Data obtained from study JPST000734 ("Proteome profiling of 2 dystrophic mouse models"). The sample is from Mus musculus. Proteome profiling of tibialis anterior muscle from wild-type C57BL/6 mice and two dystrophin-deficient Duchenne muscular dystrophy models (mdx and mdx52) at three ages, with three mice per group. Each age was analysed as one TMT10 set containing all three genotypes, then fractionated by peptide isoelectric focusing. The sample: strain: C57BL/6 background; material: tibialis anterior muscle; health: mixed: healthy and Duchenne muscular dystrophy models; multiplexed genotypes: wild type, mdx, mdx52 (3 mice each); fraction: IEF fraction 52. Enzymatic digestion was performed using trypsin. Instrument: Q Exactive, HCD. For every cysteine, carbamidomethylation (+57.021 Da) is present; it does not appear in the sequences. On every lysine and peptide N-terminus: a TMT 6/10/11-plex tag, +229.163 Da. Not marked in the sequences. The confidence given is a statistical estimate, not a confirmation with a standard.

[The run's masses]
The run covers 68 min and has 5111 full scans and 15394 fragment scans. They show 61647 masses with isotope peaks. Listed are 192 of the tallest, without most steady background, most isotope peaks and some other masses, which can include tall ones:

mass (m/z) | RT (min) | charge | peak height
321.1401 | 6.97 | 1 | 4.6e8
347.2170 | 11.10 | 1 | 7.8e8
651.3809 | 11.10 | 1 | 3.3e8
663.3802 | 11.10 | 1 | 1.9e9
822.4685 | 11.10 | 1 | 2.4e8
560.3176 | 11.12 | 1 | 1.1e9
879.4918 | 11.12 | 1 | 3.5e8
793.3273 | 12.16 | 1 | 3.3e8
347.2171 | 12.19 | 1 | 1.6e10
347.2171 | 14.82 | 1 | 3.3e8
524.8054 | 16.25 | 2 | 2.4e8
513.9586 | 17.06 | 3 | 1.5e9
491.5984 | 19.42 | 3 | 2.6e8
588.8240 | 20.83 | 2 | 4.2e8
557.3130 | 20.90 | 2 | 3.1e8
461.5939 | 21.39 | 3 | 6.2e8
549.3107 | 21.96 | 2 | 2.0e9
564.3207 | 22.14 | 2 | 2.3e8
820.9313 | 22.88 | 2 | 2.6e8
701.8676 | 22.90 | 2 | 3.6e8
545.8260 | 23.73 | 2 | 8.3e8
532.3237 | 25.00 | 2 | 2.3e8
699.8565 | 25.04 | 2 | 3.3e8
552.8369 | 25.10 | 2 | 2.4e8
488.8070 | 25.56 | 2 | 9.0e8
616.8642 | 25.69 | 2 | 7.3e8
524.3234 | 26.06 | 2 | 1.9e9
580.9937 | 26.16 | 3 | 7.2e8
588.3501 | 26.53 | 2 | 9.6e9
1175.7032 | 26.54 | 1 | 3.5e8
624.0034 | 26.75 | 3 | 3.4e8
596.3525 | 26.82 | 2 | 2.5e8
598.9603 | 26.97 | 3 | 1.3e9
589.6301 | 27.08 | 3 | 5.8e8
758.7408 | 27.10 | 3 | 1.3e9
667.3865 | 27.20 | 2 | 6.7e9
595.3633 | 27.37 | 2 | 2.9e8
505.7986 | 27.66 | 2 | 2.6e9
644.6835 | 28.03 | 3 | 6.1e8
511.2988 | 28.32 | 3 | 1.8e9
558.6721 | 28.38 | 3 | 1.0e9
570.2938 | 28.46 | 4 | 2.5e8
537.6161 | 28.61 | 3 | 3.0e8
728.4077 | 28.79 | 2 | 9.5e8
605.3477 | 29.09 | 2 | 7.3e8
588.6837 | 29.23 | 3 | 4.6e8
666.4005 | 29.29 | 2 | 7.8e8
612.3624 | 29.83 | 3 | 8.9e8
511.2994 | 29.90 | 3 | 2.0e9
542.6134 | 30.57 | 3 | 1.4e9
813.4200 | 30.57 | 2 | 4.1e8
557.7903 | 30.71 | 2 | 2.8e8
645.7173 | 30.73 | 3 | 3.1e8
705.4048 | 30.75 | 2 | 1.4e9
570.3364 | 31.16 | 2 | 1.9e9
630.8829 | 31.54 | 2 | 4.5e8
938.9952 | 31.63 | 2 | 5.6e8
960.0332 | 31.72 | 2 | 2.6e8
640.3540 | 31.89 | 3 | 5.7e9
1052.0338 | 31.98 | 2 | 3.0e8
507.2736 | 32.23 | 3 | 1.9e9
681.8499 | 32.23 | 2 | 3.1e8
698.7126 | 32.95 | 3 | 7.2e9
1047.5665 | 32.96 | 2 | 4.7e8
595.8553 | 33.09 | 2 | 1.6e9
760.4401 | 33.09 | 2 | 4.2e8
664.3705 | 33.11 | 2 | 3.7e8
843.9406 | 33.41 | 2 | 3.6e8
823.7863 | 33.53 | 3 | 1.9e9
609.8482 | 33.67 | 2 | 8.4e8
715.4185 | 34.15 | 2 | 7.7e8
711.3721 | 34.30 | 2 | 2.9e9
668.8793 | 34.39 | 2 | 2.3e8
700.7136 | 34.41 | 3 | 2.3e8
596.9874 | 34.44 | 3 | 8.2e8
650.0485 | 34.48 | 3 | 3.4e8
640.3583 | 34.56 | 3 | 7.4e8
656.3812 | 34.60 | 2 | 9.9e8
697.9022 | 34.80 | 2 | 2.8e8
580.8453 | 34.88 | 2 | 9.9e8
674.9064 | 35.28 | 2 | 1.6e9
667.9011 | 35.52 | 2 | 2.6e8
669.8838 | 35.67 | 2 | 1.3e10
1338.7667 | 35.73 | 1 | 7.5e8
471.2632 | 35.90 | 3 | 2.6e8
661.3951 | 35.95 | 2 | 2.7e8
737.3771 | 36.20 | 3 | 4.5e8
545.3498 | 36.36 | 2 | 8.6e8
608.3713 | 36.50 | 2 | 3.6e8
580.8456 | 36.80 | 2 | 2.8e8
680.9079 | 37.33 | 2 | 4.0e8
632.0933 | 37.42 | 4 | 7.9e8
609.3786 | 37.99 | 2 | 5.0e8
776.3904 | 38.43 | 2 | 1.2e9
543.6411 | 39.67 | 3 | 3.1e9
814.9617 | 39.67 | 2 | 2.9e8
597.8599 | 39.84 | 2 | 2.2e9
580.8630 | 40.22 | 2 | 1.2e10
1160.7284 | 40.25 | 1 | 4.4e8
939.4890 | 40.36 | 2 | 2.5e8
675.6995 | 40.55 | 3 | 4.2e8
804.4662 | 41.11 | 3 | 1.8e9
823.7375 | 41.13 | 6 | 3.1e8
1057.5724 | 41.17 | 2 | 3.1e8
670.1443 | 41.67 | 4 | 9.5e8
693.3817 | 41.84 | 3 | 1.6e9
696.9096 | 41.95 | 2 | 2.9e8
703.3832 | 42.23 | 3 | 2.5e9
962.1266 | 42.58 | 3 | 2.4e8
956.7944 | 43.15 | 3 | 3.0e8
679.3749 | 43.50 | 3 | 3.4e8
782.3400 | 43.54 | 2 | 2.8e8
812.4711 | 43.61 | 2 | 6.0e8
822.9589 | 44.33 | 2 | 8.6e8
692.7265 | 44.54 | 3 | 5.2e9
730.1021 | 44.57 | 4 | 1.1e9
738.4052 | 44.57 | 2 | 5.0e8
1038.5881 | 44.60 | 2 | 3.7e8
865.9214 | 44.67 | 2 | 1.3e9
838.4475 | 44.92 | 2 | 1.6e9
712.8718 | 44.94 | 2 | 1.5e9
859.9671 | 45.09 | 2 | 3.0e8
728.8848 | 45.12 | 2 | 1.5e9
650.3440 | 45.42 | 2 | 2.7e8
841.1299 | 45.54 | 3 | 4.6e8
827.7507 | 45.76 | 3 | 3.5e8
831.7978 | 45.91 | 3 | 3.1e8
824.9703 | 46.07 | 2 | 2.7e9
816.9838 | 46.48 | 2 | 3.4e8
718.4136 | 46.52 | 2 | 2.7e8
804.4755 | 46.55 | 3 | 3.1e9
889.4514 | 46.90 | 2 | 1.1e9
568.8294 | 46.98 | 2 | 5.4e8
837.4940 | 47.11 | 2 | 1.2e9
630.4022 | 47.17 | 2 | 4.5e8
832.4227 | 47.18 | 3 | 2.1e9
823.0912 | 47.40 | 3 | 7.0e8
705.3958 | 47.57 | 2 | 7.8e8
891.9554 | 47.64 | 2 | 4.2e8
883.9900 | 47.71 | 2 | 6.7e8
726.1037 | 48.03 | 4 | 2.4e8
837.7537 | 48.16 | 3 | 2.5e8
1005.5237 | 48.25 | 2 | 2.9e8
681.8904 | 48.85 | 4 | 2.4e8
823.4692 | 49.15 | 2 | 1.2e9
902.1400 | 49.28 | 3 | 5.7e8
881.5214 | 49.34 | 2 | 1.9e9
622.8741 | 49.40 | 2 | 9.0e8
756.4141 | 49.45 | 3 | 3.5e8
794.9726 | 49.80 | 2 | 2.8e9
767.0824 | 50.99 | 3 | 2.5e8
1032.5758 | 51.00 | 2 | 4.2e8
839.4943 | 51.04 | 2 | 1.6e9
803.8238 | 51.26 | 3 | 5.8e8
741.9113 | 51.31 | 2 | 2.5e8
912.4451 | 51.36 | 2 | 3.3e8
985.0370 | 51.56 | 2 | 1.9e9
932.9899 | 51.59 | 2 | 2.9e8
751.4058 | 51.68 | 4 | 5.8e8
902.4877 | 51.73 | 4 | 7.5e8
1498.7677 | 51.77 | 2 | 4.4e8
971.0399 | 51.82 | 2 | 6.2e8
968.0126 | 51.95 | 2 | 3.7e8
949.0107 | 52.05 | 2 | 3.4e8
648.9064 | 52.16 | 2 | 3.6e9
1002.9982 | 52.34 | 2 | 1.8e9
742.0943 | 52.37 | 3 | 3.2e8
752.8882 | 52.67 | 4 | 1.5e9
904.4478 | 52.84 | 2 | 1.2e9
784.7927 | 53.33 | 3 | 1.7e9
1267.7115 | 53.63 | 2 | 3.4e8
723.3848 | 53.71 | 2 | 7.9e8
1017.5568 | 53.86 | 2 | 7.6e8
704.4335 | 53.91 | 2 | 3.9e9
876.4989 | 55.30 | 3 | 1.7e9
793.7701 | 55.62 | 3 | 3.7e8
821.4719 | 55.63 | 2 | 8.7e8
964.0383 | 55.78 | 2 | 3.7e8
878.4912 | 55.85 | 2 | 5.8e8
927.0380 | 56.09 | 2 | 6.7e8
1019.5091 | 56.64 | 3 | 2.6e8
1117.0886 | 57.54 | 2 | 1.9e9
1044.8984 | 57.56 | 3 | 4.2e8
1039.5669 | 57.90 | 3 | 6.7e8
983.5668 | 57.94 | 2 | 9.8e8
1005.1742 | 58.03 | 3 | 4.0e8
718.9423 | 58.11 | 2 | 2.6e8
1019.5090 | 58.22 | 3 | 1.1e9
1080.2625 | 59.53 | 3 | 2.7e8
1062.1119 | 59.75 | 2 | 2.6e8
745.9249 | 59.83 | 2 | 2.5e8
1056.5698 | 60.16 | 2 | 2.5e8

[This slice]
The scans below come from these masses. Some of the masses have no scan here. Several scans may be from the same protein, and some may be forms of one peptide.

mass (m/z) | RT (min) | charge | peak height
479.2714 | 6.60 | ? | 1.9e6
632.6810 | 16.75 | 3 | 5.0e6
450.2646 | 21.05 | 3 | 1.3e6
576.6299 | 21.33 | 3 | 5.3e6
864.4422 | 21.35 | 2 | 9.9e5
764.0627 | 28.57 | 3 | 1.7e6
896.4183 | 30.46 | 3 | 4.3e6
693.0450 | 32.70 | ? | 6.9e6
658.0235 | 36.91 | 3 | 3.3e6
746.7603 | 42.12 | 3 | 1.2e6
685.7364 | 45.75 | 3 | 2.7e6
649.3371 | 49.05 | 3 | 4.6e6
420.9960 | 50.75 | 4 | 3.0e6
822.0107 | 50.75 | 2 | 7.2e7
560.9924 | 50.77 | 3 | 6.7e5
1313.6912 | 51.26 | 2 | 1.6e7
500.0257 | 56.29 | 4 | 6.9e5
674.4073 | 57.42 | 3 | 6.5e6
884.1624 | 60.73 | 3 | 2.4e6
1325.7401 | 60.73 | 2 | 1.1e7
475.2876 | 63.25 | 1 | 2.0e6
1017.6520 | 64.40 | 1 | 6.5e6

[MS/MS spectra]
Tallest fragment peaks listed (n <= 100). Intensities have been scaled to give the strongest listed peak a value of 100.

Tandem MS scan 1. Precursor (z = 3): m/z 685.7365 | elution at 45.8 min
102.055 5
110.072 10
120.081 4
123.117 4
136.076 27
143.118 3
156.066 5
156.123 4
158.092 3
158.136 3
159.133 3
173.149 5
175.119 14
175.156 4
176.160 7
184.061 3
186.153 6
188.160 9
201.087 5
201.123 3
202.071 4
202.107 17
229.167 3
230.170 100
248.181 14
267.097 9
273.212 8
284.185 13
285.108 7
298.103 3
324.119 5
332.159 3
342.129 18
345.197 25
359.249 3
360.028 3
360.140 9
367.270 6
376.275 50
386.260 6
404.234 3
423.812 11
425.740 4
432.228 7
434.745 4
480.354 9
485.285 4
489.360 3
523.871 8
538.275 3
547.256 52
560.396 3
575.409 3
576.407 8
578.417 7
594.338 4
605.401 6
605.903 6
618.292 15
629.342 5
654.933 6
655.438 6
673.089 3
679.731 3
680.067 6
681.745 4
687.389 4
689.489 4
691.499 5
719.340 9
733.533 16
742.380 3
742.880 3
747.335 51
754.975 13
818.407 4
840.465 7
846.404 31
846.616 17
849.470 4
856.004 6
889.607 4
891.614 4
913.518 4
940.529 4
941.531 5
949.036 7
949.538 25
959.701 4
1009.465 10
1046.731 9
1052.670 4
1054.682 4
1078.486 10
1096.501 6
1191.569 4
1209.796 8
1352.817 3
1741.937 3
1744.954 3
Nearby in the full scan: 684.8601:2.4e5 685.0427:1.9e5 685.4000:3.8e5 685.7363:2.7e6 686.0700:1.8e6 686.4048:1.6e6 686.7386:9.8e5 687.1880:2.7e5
Top hit: DSDAEVYSIIKK
Confidence in the match: 0.99
Other possibilities: none
Explained peaks: y1 = 376.275 | y2 = 733.533 | y2²⁺ = 367.270 | y3 = 846.616 | y3²⁺ = 423.812 | y4 = 959.701 | y4²⁺ = 480.354 | y5 = 1046.731 | y5²⁺ = 523.871 | y6 = 1209.796 | y6²⁺ = 605.401 | y7²⁺ = 654.933 | y9²⁺ = 754.975 | y11²⁺ = 856.004 | b1 = 345.197 | b2 = 432.228 | b3 = 547.256 | b4 = 618.292 | b5 = 747.335 | b6 = 846.404 | b7 = 1009.465 | b8 = 1096.501 | b11²⁺ = 840.465 | y1-NH3 = 359.249 | b8-H2O = 1078.486 | b9-H2O = 1191.569 | a2 = 404.234 | a5 = 719.340 | a6 = 818.407 | precursor-H2O³⁺ = 679.731 | precursor-NH3³⁺ = 680.067 | internal-AE = 201.087 | internal-SI = 201.123 | imm E = 102.055 | imm Y = 136.076 | whole tag = 230.170 | y6²⁺ 13C = 605.903 | y7²⁺ 13C = 655.438

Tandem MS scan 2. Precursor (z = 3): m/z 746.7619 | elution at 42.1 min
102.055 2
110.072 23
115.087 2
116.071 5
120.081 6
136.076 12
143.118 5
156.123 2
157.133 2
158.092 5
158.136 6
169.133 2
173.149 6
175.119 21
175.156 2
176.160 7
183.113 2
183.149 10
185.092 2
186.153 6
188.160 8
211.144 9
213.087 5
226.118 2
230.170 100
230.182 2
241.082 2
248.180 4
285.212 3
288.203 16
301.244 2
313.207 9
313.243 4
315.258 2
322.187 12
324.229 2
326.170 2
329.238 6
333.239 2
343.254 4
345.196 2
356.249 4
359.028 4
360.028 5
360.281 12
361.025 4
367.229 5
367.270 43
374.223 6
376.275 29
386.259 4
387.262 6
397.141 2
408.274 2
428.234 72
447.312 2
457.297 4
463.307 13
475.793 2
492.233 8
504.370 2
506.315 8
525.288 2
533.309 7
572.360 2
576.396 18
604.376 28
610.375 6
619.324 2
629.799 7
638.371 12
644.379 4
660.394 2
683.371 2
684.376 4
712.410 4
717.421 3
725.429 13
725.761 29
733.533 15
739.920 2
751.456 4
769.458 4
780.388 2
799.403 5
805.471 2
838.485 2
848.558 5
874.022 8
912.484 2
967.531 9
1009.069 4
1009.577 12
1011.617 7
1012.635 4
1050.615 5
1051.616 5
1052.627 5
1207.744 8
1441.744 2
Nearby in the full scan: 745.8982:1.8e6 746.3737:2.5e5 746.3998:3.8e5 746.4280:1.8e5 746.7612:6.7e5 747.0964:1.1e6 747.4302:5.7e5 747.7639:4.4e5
Top hit: M(+15.99)DPILSEPVYDKK
Confidence in the match: 0.99
Other possibilities: none
Explained peaks: y1 = 376.275 | y2 = 733.533 | y2²⁺ = 367.270 | y3 = 848.558 | y4 = 1011.617 | y4²⁺ = 506.315 | y6 = 1207.744 | y6²⁺ = 604.376 | y8²⁺ = 712.410 | y11²⁺ = 874.022 | b2 = 492.233 | b2-CH4SO = 428.234 | b3-CH4SO = 525.288 | b4-CH4SO = 638.371 | b5-CH4SO = 751.456 | b6-CH4SO = 838.485 | b7-CH4SO = 967.531 | b11-CH4SO = 1441.744 | precursor-CH4SO³⁺ = 725.429 | internal-PIL = 324.229 | internal-DPI = 326.170 | imm E = 102.055 | imm Y = 136.076 | whole tag = 230.170 | precursor-CH4SO³⁺ 13C = 725.761

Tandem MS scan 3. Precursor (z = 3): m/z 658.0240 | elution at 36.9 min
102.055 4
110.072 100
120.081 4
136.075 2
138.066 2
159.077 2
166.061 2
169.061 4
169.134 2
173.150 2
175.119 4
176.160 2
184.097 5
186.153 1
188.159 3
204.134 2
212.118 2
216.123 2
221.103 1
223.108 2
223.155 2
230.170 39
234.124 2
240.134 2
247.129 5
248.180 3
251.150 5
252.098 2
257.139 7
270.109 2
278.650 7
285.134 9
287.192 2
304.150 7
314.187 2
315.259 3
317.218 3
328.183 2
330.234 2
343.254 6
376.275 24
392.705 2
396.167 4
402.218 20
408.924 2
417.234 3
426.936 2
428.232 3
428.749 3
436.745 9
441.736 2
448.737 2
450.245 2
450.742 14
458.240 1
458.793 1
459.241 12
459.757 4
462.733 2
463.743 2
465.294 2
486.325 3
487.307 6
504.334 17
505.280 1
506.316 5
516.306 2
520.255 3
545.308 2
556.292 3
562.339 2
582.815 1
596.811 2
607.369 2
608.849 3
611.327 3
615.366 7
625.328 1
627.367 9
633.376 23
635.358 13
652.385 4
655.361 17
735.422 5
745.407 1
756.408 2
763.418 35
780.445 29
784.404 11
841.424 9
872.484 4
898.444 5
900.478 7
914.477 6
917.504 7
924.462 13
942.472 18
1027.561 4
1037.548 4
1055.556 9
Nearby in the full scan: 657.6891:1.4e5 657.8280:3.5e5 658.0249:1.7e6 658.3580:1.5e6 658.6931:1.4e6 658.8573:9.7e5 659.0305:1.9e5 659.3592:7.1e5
Top hit: GDGPVQ(+0.98)GTIHFEQK
Confidence in the match: 0.99
Other possibilities: none
Explained peaks: y1 = 376.275 | y2 = 504.334 | y3 = 633.376 | y4 = 780.445 | y5 = 917.504 | y11³⁺ = 505.280 | b1 = 287.192 | b2 = 402.218 | b3 = 459.241 | b4 = 556.292 | b5 = 655.361 | b6 = 784.404 | b7 = 841.424 | b8 = 942.472 | b9 = 1055.556 | b10²⁺ = 596.811 | y2-H2O = 486.325 | y2-NH3 = 487.307 | y3-H2O = 615.366 | y4-NH3 = 763.418 | y5-NH3 = 900.478 | y5-H2O²⁺ = 450.245 | y5-NH3²⁺ = 450.742 | b8-H2O = 924.462 | b9-H2O = 1037.548 | a5 = 627.367 | a6 = 756.408 | a8 = 914.477 | a9 = 1027.561 | internal-GT = 159.077 | internal-IH-CO = 223.155 | internal-IH = 251.150 | internal-HF-CO = 257.139 | internal-DGP = 270.109 | internal-HF = 285.134 | imm E = 102.055 | imm H = 110.072 | imm F = 120.081 | whole tag = 230.170

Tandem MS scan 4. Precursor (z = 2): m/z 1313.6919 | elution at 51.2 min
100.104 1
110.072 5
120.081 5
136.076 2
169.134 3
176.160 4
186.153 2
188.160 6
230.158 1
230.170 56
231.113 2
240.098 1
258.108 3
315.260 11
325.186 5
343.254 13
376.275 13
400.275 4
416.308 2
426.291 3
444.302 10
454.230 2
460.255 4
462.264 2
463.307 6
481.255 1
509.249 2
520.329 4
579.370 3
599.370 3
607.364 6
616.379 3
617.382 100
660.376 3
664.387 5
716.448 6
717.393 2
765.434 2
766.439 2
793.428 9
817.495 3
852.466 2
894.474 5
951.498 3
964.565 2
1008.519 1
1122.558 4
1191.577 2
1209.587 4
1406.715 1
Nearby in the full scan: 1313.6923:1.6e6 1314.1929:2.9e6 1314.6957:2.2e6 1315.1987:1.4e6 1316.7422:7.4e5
Top hit: ITYGETGGNSPVQEFTVPGSK
Confidence in the match: 0.99
Other possibilities: none
Explained peaks: y1 = 376.275 | y2 = 463.307 | y3 = 520.329 | y4 = 617.382 | y5 = 716.448 | y6 = 817.495 | y7 = 964.565 | b1 = 343.254 | b2 = 444.302 | b3 = 607.364 | b4 = 664.387 | b5 = 793.428 | b6 = 894.474 | b7 = 951.498 | b8 = 1008.519 | b9 = 1122.558 | b10 = 1209.587 | y4-H2O = 599.370 | b2-H2O = 426.291 | b10-H2O = 1191.577 | a1 = 315.260 | a2 = 416.308 | a3 = 579.370 | a5 = 765.434 | internal-QE-H2O = 240.098 | internal-QE = 258.108 | internal-PVQ = 325.186 | internal-PVQE = 454.230 | imm F = 120.081 | imm Y = 136.076 | whole tag = 230.170

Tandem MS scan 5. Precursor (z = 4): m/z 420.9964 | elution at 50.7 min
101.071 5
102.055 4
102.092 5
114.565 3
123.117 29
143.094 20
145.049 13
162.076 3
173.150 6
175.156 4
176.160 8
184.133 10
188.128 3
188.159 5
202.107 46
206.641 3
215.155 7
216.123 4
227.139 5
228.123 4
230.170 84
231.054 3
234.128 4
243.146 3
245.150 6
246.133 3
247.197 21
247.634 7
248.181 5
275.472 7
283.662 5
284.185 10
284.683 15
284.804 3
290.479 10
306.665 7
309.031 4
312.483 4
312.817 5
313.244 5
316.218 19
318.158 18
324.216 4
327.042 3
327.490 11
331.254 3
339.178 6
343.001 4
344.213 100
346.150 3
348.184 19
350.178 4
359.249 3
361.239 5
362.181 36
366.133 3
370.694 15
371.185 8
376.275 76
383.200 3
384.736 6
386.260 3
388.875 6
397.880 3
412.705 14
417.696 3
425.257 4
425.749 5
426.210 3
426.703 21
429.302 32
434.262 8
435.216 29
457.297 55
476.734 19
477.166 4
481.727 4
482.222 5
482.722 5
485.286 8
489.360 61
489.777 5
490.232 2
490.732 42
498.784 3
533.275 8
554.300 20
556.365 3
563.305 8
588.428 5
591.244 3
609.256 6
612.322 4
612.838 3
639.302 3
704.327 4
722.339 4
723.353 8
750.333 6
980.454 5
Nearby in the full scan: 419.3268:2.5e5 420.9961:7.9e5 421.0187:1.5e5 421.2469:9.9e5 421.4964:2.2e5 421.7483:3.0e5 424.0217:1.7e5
Top hit: NIVEEQLVLK with a calcium ion in place of two protons (+37.947 Da); the site is not settled
Confidence in the match: 0.90
Other possibilities: none
Explained peaks: y1 = 376.275 | y2 = 489.360 | y3 = 588.428 | y7²⁺ = 563.305 | y8²⁺ = 612.838 | b1 = 344.213 | b2 = 457.297 | b3 = 556.365 | b4 = 723.353 | b6 = 980.454 | y1-NH3 = 359.249 | y7-H2O²⁺ = 554.300 | a1 = 316.218 | a2 = 429.302 | imm Q = 101.071 | imm E = 102.055 | whole tag = 230.170

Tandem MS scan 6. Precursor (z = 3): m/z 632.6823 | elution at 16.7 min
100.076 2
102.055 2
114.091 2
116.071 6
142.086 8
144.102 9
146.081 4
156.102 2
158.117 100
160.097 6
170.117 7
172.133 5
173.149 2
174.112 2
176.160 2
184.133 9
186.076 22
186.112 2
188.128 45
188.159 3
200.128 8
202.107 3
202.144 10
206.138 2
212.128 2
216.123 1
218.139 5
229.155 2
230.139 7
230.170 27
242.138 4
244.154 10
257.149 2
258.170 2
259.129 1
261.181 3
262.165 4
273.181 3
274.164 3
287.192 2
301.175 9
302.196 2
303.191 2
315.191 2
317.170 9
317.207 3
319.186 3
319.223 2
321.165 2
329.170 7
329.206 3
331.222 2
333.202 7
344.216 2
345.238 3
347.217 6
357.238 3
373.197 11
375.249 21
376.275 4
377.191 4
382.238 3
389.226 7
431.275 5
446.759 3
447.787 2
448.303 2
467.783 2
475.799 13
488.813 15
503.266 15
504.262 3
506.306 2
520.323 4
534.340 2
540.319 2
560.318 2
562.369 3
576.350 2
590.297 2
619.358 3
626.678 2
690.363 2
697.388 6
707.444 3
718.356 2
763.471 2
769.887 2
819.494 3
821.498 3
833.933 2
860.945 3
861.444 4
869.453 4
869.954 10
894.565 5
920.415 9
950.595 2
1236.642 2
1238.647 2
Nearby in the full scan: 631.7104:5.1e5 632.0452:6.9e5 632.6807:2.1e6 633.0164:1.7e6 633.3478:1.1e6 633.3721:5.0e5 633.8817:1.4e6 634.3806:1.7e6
Top hit: GTDSQSDKENK
Confidence in the match: 0.80
Other possibilities: something unlisted 0.20
Explained peaks: y1 = 376.275 | y3 = 619.358 | y4²⁺ = 488.813 | y8²⁺ = 697.388 | b1 = 287.192 | b3 = 503.266 | b4 = 590.297 | b5 = 718.356 | b7 = 920.415 | y3-H2O²⁺ = 301.175 | a5 = 690.363 | precursor-H2O³⁺ = 626.678 | imm E = 102.055 | whole tag = 230.170

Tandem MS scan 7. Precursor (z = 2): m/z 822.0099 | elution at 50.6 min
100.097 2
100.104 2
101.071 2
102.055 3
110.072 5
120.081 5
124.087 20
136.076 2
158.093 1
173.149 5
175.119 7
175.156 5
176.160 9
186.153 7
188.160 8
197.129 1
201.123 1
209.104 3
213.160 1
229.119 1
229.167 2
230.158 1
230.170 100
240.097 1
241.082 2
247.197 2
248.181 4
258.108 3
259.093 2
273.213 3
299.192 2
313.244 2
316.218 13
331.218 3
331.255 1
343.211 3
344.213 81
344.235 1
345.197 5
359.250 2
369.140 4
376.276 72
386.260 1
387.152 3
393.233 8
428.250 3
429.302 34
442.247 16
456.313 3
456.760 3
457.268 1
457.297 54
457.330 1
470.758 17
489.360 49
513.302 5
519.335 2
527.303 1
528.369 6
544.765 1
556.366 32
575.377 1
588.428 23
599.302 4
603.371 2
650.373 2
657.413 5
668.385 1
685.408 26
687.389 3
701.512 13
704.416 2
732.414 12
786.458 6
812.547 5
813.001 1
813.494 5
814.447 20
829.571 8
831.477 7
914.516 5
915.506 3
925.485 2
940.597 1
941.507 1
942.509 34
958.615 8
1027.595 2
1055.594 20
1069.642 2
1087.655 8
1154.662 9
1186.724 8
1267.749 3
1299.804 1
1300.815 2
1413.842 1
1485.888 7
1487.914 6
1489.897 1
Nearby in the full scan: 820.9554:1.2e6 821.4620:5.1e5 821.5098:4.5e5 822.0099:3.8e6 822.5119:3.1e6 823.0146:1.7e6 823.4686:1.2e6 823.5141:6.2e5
Against scan 5, this peptide measures about 37.95 Da lighter. The peaks in common include that scan's b1, b2, b3, y1, y2 and y3. Moved by the same mass: that scan's b4 to 685.408, b6 to 942.509.
Top hit: NIVEEQLVLK
Confidence in the match: 0.99
Other possibilities: none
Explained peaks: y1 = 376.276 | y2 = 489.360 | y3 = 588.428 | y4 = 701.512 | y5 = 829.571 | y6 = 958.615 | y7 = 1087.655 | y8 = 1186.724 | y9 = 1299.804 | b1 = 344.213 | b2 = 457.297 | b3 = 556.366 | b4 = 685.408 | b5 = 814.447 | b6 = 942.509 | b7 = 1055.594 | b8 = 1154.662 | b9 = 1267.749 | y1-NH3 = 359.250 | y5-NH3 = 812.547 | y6-H2O = 940.597 | y7-H2O = 1069.642 | b4-NH3 = 668.385 | b6-NH3 = 925.485 | a1 = 316.218 | a2 = 429.302 | a3 = 528.369 | a4 = 657.413 | a5 = 786.458 | a6 = 914.516 | a7 = 1027.595 | precursor-H2O²⁺ = 813.001 | precursor-NH3²⁺ = 813.494 | internal-VE-CO = 201.123 | internal-IV = 213.160 | internal-VE = 229.119 | internal-EQ-H2O = 240.097 | internal-EE-H2O = 241.082 | internal-EQ = 258.108 | internal-EE = 259.093 | internal-EEQ-H2O = 369.140 | internal-EEQ = 387.152 | imm Q = 101.071 | imm E = 102.055 | whole tag = 230.170

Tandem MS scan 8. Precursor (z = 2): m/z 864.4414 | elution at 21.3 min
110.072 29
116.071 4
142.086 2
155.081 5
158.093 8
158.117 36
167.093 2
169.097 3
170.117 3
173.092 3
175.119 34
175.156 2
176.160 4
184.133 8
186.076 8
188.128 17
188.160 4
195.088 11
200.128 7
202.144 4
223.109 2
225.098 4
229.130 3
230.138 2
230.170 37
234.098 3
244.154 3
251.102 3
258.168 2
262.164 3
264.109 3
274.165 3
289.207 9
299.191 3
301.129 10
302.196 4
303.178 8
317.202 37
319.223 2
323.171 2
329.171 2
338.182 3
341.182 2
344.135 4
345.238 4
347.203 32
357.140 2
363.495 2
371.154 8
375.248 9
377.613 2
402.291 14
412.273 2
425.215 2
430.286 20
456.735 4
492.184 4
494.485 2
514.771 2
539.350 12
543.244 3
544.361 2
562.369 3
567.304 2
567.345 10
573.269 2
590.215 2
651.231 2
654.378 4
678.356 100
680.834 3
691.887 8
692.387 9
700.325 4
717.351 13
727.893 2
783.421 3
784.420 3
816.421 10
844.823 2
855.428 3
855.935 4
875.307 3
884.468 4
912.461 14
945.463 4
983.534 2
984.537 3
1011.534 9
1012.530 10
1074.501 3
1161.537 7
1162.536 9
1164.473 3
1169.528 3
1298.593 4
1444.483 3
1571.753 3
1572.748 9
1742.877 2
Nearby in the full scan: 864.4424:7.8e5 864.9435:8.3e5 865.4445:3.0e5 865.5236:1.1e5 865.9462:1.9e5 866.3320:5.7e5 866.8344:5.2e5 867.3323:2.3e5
Top hit: SLHSEEVPASDTAR
Confidence in the match: 0.99
Other possibilities: none
Explained peaks: y1 = 175.119 | y3 = 347.203 | y7 = 717.351 | y8 = 816.421 | y9 = 945.463 | y10 = 1074.501 | y11 = 1161.537 | y12 = 1298.593 | b1 = 317.202 | b2 = 430.286 | b3 = 567.345 | b4 = 654.378 | b5 = 783.421 | b6 = 912.461 | b7 = 1011.534 | y1-NH3 = 158.093 | y2-NH3 = 229.130 | y7-NH3 = 700.325 | b2-H2O = 412.273 | a1 = 289.207 | a2 = 402.291 | a3 = 539.350 | a6 = 884.468 | a7 = 983.534 | precursor-NH3²⁺ = 855.935 | internal-LHS = 338.182 | internal-PASD = 371.154 | internal-PASDTA = 543.244 | imm H = 110.072 | whole tag = 230.170 | a7 13C = 984.537 | b7 13C = 1012.530 | y11 13C = 1162.536

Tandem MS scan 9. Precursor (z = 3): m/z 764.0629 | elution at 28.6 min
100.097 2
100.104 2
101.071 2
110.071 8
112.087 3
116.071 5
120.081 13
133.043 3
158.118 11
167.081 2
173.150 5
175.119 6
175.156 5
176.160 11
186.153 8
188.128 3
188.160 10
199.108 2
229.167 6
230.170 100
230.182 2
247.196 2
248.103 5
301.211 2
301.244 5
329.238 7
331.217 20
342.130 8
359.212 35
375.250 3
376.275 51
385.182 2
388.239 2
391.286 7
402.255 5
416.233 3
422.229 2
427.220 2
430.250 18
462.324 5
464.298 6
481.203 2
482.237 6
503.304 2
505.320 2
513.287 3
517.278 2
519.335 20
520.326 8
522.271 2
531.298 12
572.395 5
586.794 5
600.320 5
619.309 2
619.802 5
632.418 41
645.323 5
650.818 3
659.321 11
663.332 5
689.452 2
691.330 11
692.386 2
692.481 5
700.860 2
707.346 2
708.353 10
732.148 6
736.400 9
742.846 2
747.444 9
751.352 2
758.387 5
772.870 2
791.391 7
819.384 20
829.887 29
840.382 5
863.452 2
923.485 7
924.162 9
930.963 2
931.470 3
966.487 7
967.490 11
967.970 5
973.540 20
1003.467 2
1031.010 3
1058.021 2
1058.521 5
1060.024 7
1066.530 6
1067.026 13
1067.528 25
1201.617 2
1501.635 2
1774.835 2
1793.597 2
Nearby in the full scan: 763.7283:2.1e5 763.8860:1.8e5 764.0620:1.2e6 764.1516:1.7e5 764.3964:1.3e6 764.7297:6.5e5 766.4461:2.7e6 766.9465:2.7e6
Top hit: EATCQPSGTRPEDIE(+14.02)K
Confidence in the match: 0.90
Other possibilities: none
Explained peaks: y1 = 376.275 | y2 = 519.335 | y3 = 632.418 | y4 = 747.444 | y6 = 973.540 | y11²⁺ = 736.400 | y14²⁺ = 930.963 | y15²⁺ = 966.487 | b1 = 359.212 | b2 = 430.250 | b3 = 531.298 | b4 = 691.330 | b5 = 819.384 | b7 = 1003.467 | b10²⁺ = 659.321 | b13²⁺ = 829.887 | b3-H2O = 513.287 | b10-NH3²⁺ = 650.818 | a1 = 331.217 | a2 = 402.255 | a3 = 503.304 | a4 = 663.332 | a5 = 791.391 | precursor-NH3³⁺ = 758.387 | internal-PED = 342.130 | imm Q = 101.071 | imm R-NH3 = 112.087 | imm C(cam) = 133.043 | whole tag = 230.170 | y14²⁺ 13C = 931.470

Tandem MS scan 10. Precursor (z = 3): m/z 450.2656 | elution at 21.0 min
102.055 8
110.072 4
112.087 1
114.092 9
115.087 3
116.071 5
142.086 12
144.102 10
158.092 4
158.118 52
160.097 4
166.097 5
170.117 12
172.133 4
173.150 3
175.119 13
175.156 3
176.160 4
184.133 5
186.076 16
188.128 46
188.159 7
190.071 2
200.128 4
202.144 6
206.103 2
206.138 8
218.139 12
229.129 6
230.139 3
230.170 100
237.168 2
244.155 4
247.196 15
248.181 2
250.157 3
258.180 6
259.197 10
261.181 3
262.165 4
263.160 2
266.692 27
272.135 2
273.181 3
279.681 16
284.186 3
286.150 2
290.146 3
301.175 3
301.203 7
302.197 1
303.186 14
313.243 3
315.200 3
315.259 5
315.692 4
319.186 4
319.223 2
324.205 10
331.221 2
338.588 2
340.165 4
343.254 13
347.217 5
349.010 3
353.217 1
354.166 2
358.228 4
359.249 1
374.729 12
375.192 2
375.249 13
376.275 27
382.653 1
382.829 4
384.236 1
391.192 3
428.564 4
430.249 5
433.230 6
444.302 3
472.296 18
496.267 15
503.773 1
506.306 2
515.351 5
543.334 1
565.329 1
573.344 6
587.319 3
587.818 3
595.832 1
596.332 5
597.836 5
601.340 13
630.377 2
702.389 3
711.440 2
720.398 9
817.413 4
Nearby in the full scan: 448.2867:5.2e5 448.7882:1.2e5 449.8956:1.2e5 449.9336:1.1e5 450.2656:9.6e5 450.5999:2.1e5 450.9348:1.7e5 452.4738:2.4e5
Top hit: LEETDRK
Confidence in the match: 0.99
Other possibilities: none
Explained peaks: y1 = 376.275 | y2²⁺ = 266.692 | y3²⁺ = 324.205 | y4²⁺ = 374.729 | y4³⁺ = 250.157 | y6²⁺ = 503.773 | b1 = 343.254 | b2 = 472.296 | b3 = 601.340 | b4 = 702.389 | b5 = 817.413 | y1-NH3 = 359.249 | y2-NH3 = 515.351 | y2-NH3²⁺ = 258.180 | y3-NH3 = 630.377 | y3-H2O²⁺ = 315.200 | y3-NH3²⁺ = 315.692 | y5-H2O²⁺ = 430.249 | a1 = 315.259 | a2 = 444.302 | a3 = 573.344 | imm E = 102.055 | imm R-NH3 = 112.087 | whole tag = 230.170

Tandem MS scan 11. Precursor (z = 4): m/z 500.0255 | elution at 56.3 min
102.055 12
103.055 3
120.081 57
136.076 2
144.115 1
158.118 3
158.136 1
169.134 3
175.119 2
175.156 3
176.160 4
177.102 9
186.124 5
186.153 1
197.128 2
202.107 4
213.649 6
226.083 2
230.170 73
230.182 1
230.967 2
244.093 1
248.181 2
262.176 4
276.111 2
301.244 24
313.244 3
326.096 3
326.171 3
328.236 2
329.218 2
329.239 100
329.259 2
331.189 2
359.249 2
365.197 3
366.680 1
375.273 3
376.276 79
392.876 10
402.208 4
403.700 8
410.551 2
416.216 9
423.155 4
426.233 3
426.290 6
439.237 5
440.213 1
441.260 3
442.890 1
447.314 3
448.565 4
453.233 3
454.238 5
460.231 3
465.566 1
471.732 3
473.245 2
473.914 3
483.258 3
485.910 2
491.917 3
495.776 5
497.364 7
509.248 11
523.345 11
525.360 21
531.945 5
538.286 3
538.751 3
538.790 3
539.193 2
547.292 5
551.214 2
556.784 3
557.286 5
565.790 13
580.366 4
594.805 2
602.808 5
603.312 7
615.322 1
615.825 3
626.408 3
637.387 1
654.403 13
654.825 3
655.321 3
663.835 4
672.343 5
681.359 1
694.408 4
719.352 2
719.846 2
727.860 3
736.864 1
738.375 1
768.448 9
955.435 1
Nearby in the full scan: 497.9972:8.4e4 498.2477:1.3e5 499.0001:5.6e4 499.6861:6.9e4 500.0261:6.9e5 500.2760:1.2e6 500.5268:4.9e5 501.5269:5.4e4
Top hit: VPVENVLGEVGGGFK plus a calcium ion in place of two protons (+37.947 Da), site not determined
Confidence in the match: 0.90
Other possibilities: none
Explained peaks: y1 = 376.276 | y2 = 523.345 | y2²⁺ = 262.176 | y3 = 580.366 | y4 = 637.387 | y5 = 694.408 | y8²⁺ = 509.248 | y9²⁺ = 565.790 | y10²⁺ = 615.322 | y11²⁺ = 672.343 | y12²⁺ = 736.864 | b1 = 329.239 | b2 = 426.290 | b3 = 525.360 | b4 = 654.403 | b5 = 768.448 | y1-NH3 = 359.249 | y7-H2O²⁺ = 471.732 | y9-H2O²⁺ = 556.784 | y11-NH3²⁺ = 663.835 | y12-H2O²⁺ = 727.860 | a1 = 301.244 | a3 = 497.364 | a4 = 626.408 | internal-PV-CO = 169.134 | internal-PV = 197.128 | internal-EN-H2O = 226.083 | internal-EN = 244.093 | internal-PVE = 326.171 | internal-PVEN = 440.213 | imm E = 102.055 | imm F = 120.081 | whole tag = 230.170

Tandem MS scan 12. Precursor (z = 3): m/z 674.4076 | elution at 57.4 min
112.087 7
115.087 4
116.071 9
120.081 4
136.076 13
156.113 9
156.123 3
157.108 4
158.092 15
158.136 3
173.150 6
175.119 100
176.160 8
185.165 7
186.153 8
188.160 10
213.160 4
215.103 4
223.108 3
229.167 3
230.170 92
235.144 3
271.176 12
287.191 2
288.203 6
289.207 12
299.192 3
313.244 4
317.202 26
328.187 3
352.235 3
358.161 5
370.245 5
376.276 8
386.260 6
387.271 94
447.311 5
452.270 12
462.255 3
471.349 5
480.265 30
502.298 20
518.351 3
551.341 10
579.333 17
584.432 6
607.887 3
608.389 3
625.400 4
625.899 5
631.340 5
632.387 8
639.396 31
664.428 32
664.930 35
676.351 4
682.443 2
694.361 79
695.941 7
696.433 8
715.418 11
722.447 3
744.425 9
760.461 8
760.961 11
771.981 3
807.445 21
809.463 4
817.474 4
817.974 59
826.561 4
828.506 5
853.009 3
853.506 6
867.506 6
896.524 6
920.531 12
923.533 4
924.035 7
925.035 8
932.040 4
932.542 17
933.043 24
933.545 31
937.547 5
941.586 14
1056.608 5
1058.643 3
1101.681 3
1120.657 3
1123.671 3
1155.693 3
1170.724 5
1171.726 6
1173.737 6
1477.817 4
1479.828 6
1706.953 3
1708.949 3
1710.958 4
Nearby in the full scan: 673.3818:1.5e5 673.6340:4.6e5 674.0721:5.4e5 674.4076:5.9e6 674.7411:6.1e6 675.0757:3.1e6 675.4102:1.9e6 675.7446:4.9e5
Top hit: SYVDLLKLEDVLR
Confidence in the match: 0.99
Other possibilities: none
Explained peaks: y1 = 175.119 | y2 = 288.203 | y3 = 387.271 | y4 = 502.298 | y5 = 631.340 | y6 = 744.425 | y7 = 1101.681 | y7²⁺ = 551.341 | y8²⁺ = 607.887 | y9²⁺ = 664.428 | y12²⁺ = 853.009 | b1 = 317.202 | b2 = 480.265 | b3 = 579.333 | b4 = 694.361 | b5 = 807.445 | b6 = 920.531 | b7²⁺ = 639.396 | b8²⁺ = 695.941 | b9²⁺ = 760.461 | b10²⁺ = 817.974 | b11²⁺ = 867.506 | y1-H2O = 157.108 | y1-NH3 = 158.092 | y2-NH3 = 271.176 | y3-NH3 = 370.245 | b2-H2O = 462.255 | b4-H2O = 676.351 | b10-NH3²⁺ = 809.463 | a1 = 289.207 | a2 = 452.270 | internal-VL-CO = 185.165 | internal-VL = 213.160 | internal-VD = 215.103 | internal-VDL = 328.187 | internal-LED = 358.161 | internal-LK = 471.349 | internal-LLK = 584.432 | internal-KLED = 715.418 | imm R-NH3 = 112.087 | imm Y = 136.076 | whole tag = 230.170 | y8²⁺ 13C = 608.389 | y9²⁺ 13C = 664.930 | b9²⁺ 13C = 760.961

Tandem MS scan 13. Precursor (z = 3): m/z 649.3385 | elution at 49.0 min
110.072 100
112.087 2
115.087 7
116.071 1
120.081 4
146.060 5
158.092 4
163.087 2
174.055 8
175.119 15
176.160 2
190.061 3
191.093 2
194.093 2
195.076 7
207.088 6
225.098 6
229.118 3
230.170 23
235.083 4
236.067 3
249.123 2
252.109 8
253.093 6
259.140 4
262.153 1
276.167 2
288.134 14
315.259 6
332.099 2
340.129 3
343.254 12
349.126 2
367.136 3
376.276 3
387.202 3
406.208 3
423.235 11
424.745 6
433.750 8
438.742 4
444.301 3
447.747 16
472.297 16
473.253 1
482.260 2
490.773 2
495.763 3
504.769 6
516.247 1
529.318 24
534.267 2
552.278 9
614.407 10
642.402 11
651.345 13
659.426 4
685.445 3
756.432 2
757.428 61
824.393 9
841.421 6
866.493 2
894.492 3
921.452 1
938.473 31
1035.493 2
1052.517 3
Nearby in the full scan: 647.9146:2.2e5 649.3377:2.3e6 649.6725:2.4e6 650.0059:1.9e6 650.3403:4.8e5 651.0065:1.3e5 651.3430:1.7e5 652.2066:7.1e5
Top hit: LEGIDHNPW(+3.99)VEFTR
Confidence in the match: 0.90
Other possibilities: none
Explained peaks: y1 = 175.119 | y2 = 276.167 | y3 = 423.235 | y4 = 552.278 | y5 = 651.345 | y6 = 841.421 | y7 = 938.473 | y8 = 1052.517 | b1 = 343.254 | b2 = 472.297 | b3 = 529.318 | b4 = 642.402 | b5 = 757.428 | b6 = 894.492 | b6²⁺ = 447.747 | b7²⁺ = 504.769 | y1-NH3 = 158.092 | y2-NH3 = 259.140 | y3-NH3 = 406.208 | y4-H2O = 534.267 | y6-NH3 = 824.393 | y7-NH3 = 921.452 | y8-NH3 = 1035.493 | b6-H2O²⁺ = 438.742 | b7-H2O²⁺ = 495.763 | a1 = 315.259 | a2 = 444.301 | a4 = 614.407 | a6 = 866.493 | internal-DH-CO = 225.098 | internal-ID = 229.118 | internal-FT = 249.123 | internal-HN = 252.109 | internal-DH = 253.093 | internal-PW(+3.99) = 288.134 | internal-DHN = 367.136 | internal-PW(+3.99)V = 387.202 | internal-PW(+3.99)VE = 516.247 | imm H = 110.072 | imm R-NH3 = 112.087 | imm F = 120.081 | whole tag = 230.170

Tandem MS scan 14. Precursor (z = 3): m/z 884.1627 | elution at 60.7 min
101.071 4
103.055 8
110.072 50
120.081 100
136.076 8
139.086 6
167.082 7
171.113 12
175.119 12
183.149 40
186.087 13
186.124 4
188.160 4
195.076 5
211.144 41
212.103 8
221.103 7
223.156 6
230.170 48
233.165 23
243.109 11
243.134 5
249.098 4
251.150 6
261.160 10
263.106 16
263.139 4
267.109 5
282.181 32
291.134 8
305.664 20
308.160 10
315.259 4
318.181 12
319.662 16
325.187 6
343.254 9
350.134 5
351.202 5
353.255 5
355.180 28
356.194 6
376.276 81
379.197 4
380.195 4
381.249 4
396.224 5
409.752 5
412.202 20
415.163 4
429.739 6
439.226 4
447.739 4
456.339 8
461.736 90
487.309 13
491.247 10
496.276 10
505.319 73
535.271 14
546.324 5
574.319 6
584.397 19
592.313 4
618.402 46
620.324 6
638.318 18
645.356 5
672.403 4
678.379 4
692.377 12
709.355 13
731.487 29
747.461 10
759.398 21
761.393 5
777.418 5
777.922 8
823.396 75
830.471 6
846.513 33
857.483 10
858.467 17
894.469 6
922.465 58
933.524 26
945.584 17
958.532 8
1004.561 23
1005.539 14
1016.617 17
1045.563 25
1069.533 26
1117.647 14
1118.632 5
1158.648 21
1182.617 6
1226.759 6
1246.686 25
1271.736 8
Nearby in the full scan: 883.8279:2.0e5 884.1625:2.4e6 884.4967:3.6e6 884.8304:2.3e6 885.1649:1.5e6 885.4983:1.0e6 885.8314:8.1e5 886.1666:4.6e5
Top hit: M(+15.99)NFANVFIGANPLAVDLLEK
Confidence in the match: 0.99
Other possibilities: none
Explained peaks: y1 = 376.276 | y2 = 505.319 | y3 = 618.402 | y4 = 731.487 | y5 = 846.513 | y6 = 945.584 | y7 = 1016.617 | y9 = 1226.759 | b2 = 491.247 | b3 = 638.318 | b4 = 709.355 | b5 = 823.396 | b6 = 922.465 | b7 = 1069.533 | b8 = 1182.617 | y2-H2O = 487.309 | b3-CH4SO = 574.319 | b4-CH4SO = 645.356 | b5-CH4SO = 759.398 | b6-CH4SO = 858.467 | b7-CH4SO = 1005.539 | a6 = 894.469 | internal-GAN = 243.109 | internal-PLA = 282.181 | internal-FIG = 318.181 | internal-NPL = 325.187 | internal-IGAN = 356.194 | internal-PLAV = 381.249 | internal-ANPL = 396.224 | internal-PLAVD = 496.276 | imm F = 120.081 | whole tag = 230.170

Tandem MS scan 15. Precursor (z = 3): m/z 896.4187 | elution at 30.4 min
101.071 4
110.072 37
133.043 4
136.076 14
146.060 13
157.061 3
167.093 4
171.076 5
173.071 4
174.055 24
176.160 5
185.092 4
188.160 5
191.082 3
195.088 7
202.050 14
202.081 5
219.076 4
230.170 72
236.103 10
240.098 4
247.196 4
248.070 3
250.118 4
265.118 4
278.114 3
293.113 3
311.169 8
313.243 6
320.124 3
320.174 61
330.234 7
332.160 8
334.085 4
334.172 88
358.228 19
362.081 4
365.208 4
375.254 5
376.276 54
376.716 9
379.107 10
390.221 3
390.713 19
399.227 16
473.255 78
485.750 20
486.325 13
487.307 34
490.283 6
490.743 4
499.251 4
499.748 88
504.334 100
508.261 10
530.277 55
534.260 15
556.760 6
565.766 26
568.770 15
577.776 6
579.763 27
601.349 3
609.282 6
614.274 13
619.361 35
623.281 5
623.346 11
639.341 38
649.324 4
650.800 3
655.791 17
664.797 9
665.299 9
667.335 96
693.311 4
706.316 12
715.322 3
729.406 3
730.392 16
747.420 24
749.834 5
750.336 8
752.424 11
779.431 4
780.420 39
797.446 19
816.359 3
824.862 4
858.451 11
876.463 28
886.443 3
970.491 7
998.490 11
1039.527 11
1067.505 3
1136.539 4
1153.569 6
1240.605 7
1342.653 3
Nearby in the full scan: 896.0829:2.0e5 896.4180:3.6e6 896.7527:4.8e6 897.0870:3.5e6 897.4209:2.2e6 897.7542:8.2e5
Top hit: QDGHLW(+31.99)CSTTSNYEQDQK
Confidence in the match: 0.90
Other possibilities: none
Explained peaks: y1 = 376.276 | y2 = 504.334 | y3 = 619.361 | y4 = 747.420 | y5 = 876.463 | y6 = 1039.527 | y7 = 1153.569 | y8 = 1240.605 | b1 = 358.228 | b2 = 473.255 | b3 = 530.277 | b4 = 667.335 | b4²⁺ = 334.172 | b5 = 780.420 | b5²⁺ = 390.713 | b6 = 998.490 | b6²⁺ = 499.748 | b7²⁺ = 579.763 | b8²⁺ = 623.281 | b12²⁺ = 824.862 | y2-H2O = 486.325 | y2-NH3 = 487.307 | y3-H2O = 601.349 | y4-H2O = 729.406 | y4-NH3 = 730.392 | y4-H2O²⁺ = 365.208 | y5-H2O = 858.451 | y7-NH3 = 1136.539 | y7-NH3²⁺ = 568.770 | b4-H2O = 649.324 | b6-H2O²⁺ = 490.743 | b8-H2O²⁺ = 614.274 | b9-H2O²⁺ = 664.797 | b10-H2O²⁺ = 715.322 | b12-NH3²⁺ = 816.359 | a1 = 330.234 | a4 = 639.341 | a5 = 752.424 | a6 = 970.491 | internal-GH-CO = 167.093 | internal-GH = 195.088 | internal-SN = 202.081 | internal-CS = 248.070 | internal-NY-CO = 250.118 | internal-YE-CO = 265.118 | internal-NY = 278.114 | internal-YE = 293.113 | internal-LW(+31.99) = 332.160 | internal-W(+31.99)C = 379.107 | imm Q = 101.071 | imm H = 110.072 | imm C(cam) = 133.043 | imm Y = 136.076 | whole tag = 230.170 | b9-H2O²⁺ 13C = 665.299

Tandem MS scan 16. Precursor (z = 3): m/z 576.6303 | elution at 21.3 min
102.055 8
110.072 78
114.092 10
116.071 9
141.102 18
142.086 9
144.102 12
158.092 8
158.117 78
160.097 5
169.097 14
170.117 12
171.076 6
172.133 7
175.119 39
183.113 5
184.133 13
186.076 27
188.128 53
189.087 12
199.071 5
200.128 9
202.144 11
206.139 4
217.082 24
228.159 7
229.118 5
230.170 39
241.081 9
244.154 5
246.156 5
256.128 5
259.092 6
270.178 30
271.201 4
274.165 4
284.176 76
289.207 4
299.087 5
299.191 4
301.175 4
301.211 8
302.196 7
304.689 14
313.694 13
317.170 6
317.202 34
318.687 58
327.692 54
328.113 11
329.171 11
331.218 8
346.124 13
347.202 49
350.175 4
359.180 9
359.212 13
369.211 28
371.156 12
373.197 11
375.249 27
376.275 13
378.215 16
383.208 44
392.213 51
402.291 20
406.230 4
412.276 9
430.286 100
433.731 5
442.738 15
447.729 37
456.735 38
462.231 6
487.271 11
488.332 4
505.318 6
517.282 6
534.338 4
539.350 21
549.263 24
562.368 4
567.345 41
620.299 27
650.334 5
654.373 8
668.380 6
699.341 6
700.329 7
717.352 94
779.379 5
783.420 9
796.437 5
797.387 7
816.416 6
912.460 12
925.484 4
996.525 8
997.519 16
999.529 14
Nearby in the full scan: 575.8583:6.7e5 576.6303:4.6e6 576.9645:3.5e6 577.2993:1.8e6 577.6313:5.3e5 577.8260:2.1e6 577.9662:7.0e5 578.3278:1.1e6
Same neutral mass as scan 8, at another charge and at about the same time. Shared peaks include that scan's b3, b4, b5, b6, y1, y3, y7 and y8.
Top hit: SLHSEEVPASDTAR
Confidence in the match: 0.99
Other possibilities: none
Explained peaks: y1 = 175.119 | y2 = 246.156 | y3 = 347.202 | y4 = 462.231 | y5 = 549.263 | y6 = 620.299 | y7 = 717.352 | y7²⁺ = 359.180 | y8 = 816.416 | b1 = 317.202 | b2 = 430.286 | b3 = 567.345 | b3²⁺ = 284.176 | b4 = 654.373 | b4²⁺ = 327.692 | b5 = 783.420 | b5²⁺ = 392.213 | b6 = 912.460 | b6²⁺ = 456.735 | y1-NH3 = 158.092 | y7-H2O = 699.341 | y7-NH3 = 700.329 | y7-H2O²⁺ = 350.175 | b2-H2O = 412.276 | b4-H2O²⁺ = 318.687 | b5-H2O²⁺ = 383.208 | b6-H2O²⁺ = 447.729 | a1 = 289.207 | a2 = 402.291 | a3 = 539.350 | internal-PA-CO = 141.102 | internal-PA = 169.097 | internal-SE-CO = 189.087 | internal-SE-H2O = 199.071 | internal-SE = 217.082 | internal-EV = 229.118 | internal-EE-H2O = 241.081 | internal-PAS = 256.128 | internal-EE = 259.092 | internal-SEE-H2O = 328.113 | internal-SEE = 346.124 | internal-PASD = 371.156 | imm E = 102.055 | imm H = 110.072 | whole tag = 230.170

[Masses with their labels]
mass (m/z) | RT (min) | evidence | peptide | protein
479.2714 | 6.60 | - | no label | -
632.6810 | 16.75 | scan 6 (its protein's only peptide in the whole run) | GTDSQSDKENK (uncertain) | Mterf2, if the peptide is right (rests on one peptide)
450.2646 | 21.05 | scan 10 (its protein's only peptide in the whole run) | LEETDRK | Qars1 (rests on one peptide)
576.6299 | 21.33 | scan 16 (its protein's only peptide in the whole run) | SLHSEEVPASDTAR | Iqsec1 (rests on one peptide)
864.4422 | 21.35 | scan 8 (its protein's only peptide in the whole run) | SLHSEEVPASDTAR | Iqsec1 (rests on one peptide)
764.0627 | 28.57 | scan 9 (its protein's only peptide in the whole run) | EATCQPSGTRPEDIE(+14.02)K | Mapt (rests on one peptide)
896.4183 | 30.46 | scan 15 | QDGHLW(+31.99)CSTTSNYEQDQK | Fn1
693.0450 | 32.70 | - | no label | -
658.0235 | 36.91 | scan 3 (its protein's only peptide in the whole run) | GDGPVQ(+0.98)GTIHFEQK | Sod1 (rests on one peptide)
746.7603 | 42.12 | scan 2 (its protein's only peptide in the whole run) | M(+15.99)DPILSEPVYDKK | Relb (rests on one peptide)
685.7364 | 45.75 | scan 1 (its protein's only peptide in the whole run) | DSDAEVYSIIKK | Shmt1 (rests on one peptide)
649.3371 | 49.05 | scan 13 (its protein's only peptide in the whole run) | LEGIDHNPW(+3.99)VEFTR | Kyat1 (rests on one peptide)
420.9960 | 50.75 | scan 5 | NIVEEQLVLK and a calcium ion in place of two protons (+37.947 Da), position not fixed by the fragments | Acad9
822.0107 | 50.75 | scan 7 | NIVEEQLVLK | Acad9
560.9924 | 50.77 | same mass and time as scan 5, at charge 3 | NIVEEQLVLK + a calcium ion in place of two protons (+37.947 Da) (site open) | Acad9
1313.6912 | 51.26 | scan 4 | ITYGETGGNSPVQEFTVPGSK | Fn1
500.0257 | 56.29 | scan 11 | VPVENVLGEVGGGFK with a calcium ion in place of two protons (+37.947 Da); the site is not settled | Acad9
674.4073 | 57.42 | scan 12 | SYVDLLKLEDVLR | Naa15
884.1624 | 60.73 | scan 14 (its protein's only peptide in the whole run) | M(+15.99)NFANVFIGANPLAVDLLEK | Mapk14 (rests on one peptide)
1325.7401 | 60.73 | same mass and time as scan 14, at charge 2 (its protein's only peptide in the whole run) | M(+15.99)NFANVFIGANPLAVDLLEK | Mapk14 (rests on one peptide)
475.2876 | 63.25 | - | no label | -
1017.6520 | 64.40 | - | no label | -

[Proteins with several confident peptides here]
- Scans 4 and 15: 2 peptides of Fibronectin (Fn1, P11276). These scans cover residues 380-397 and 1570-1590 of its 2477 residues.
- Scans 5, 7 and 11: 2 peptides of Complex I assembly factor ACAD9, mitochondrial (Acad9, Q8JZN5). These scans cover residues 284-298 and 526-535 of its 625 residues.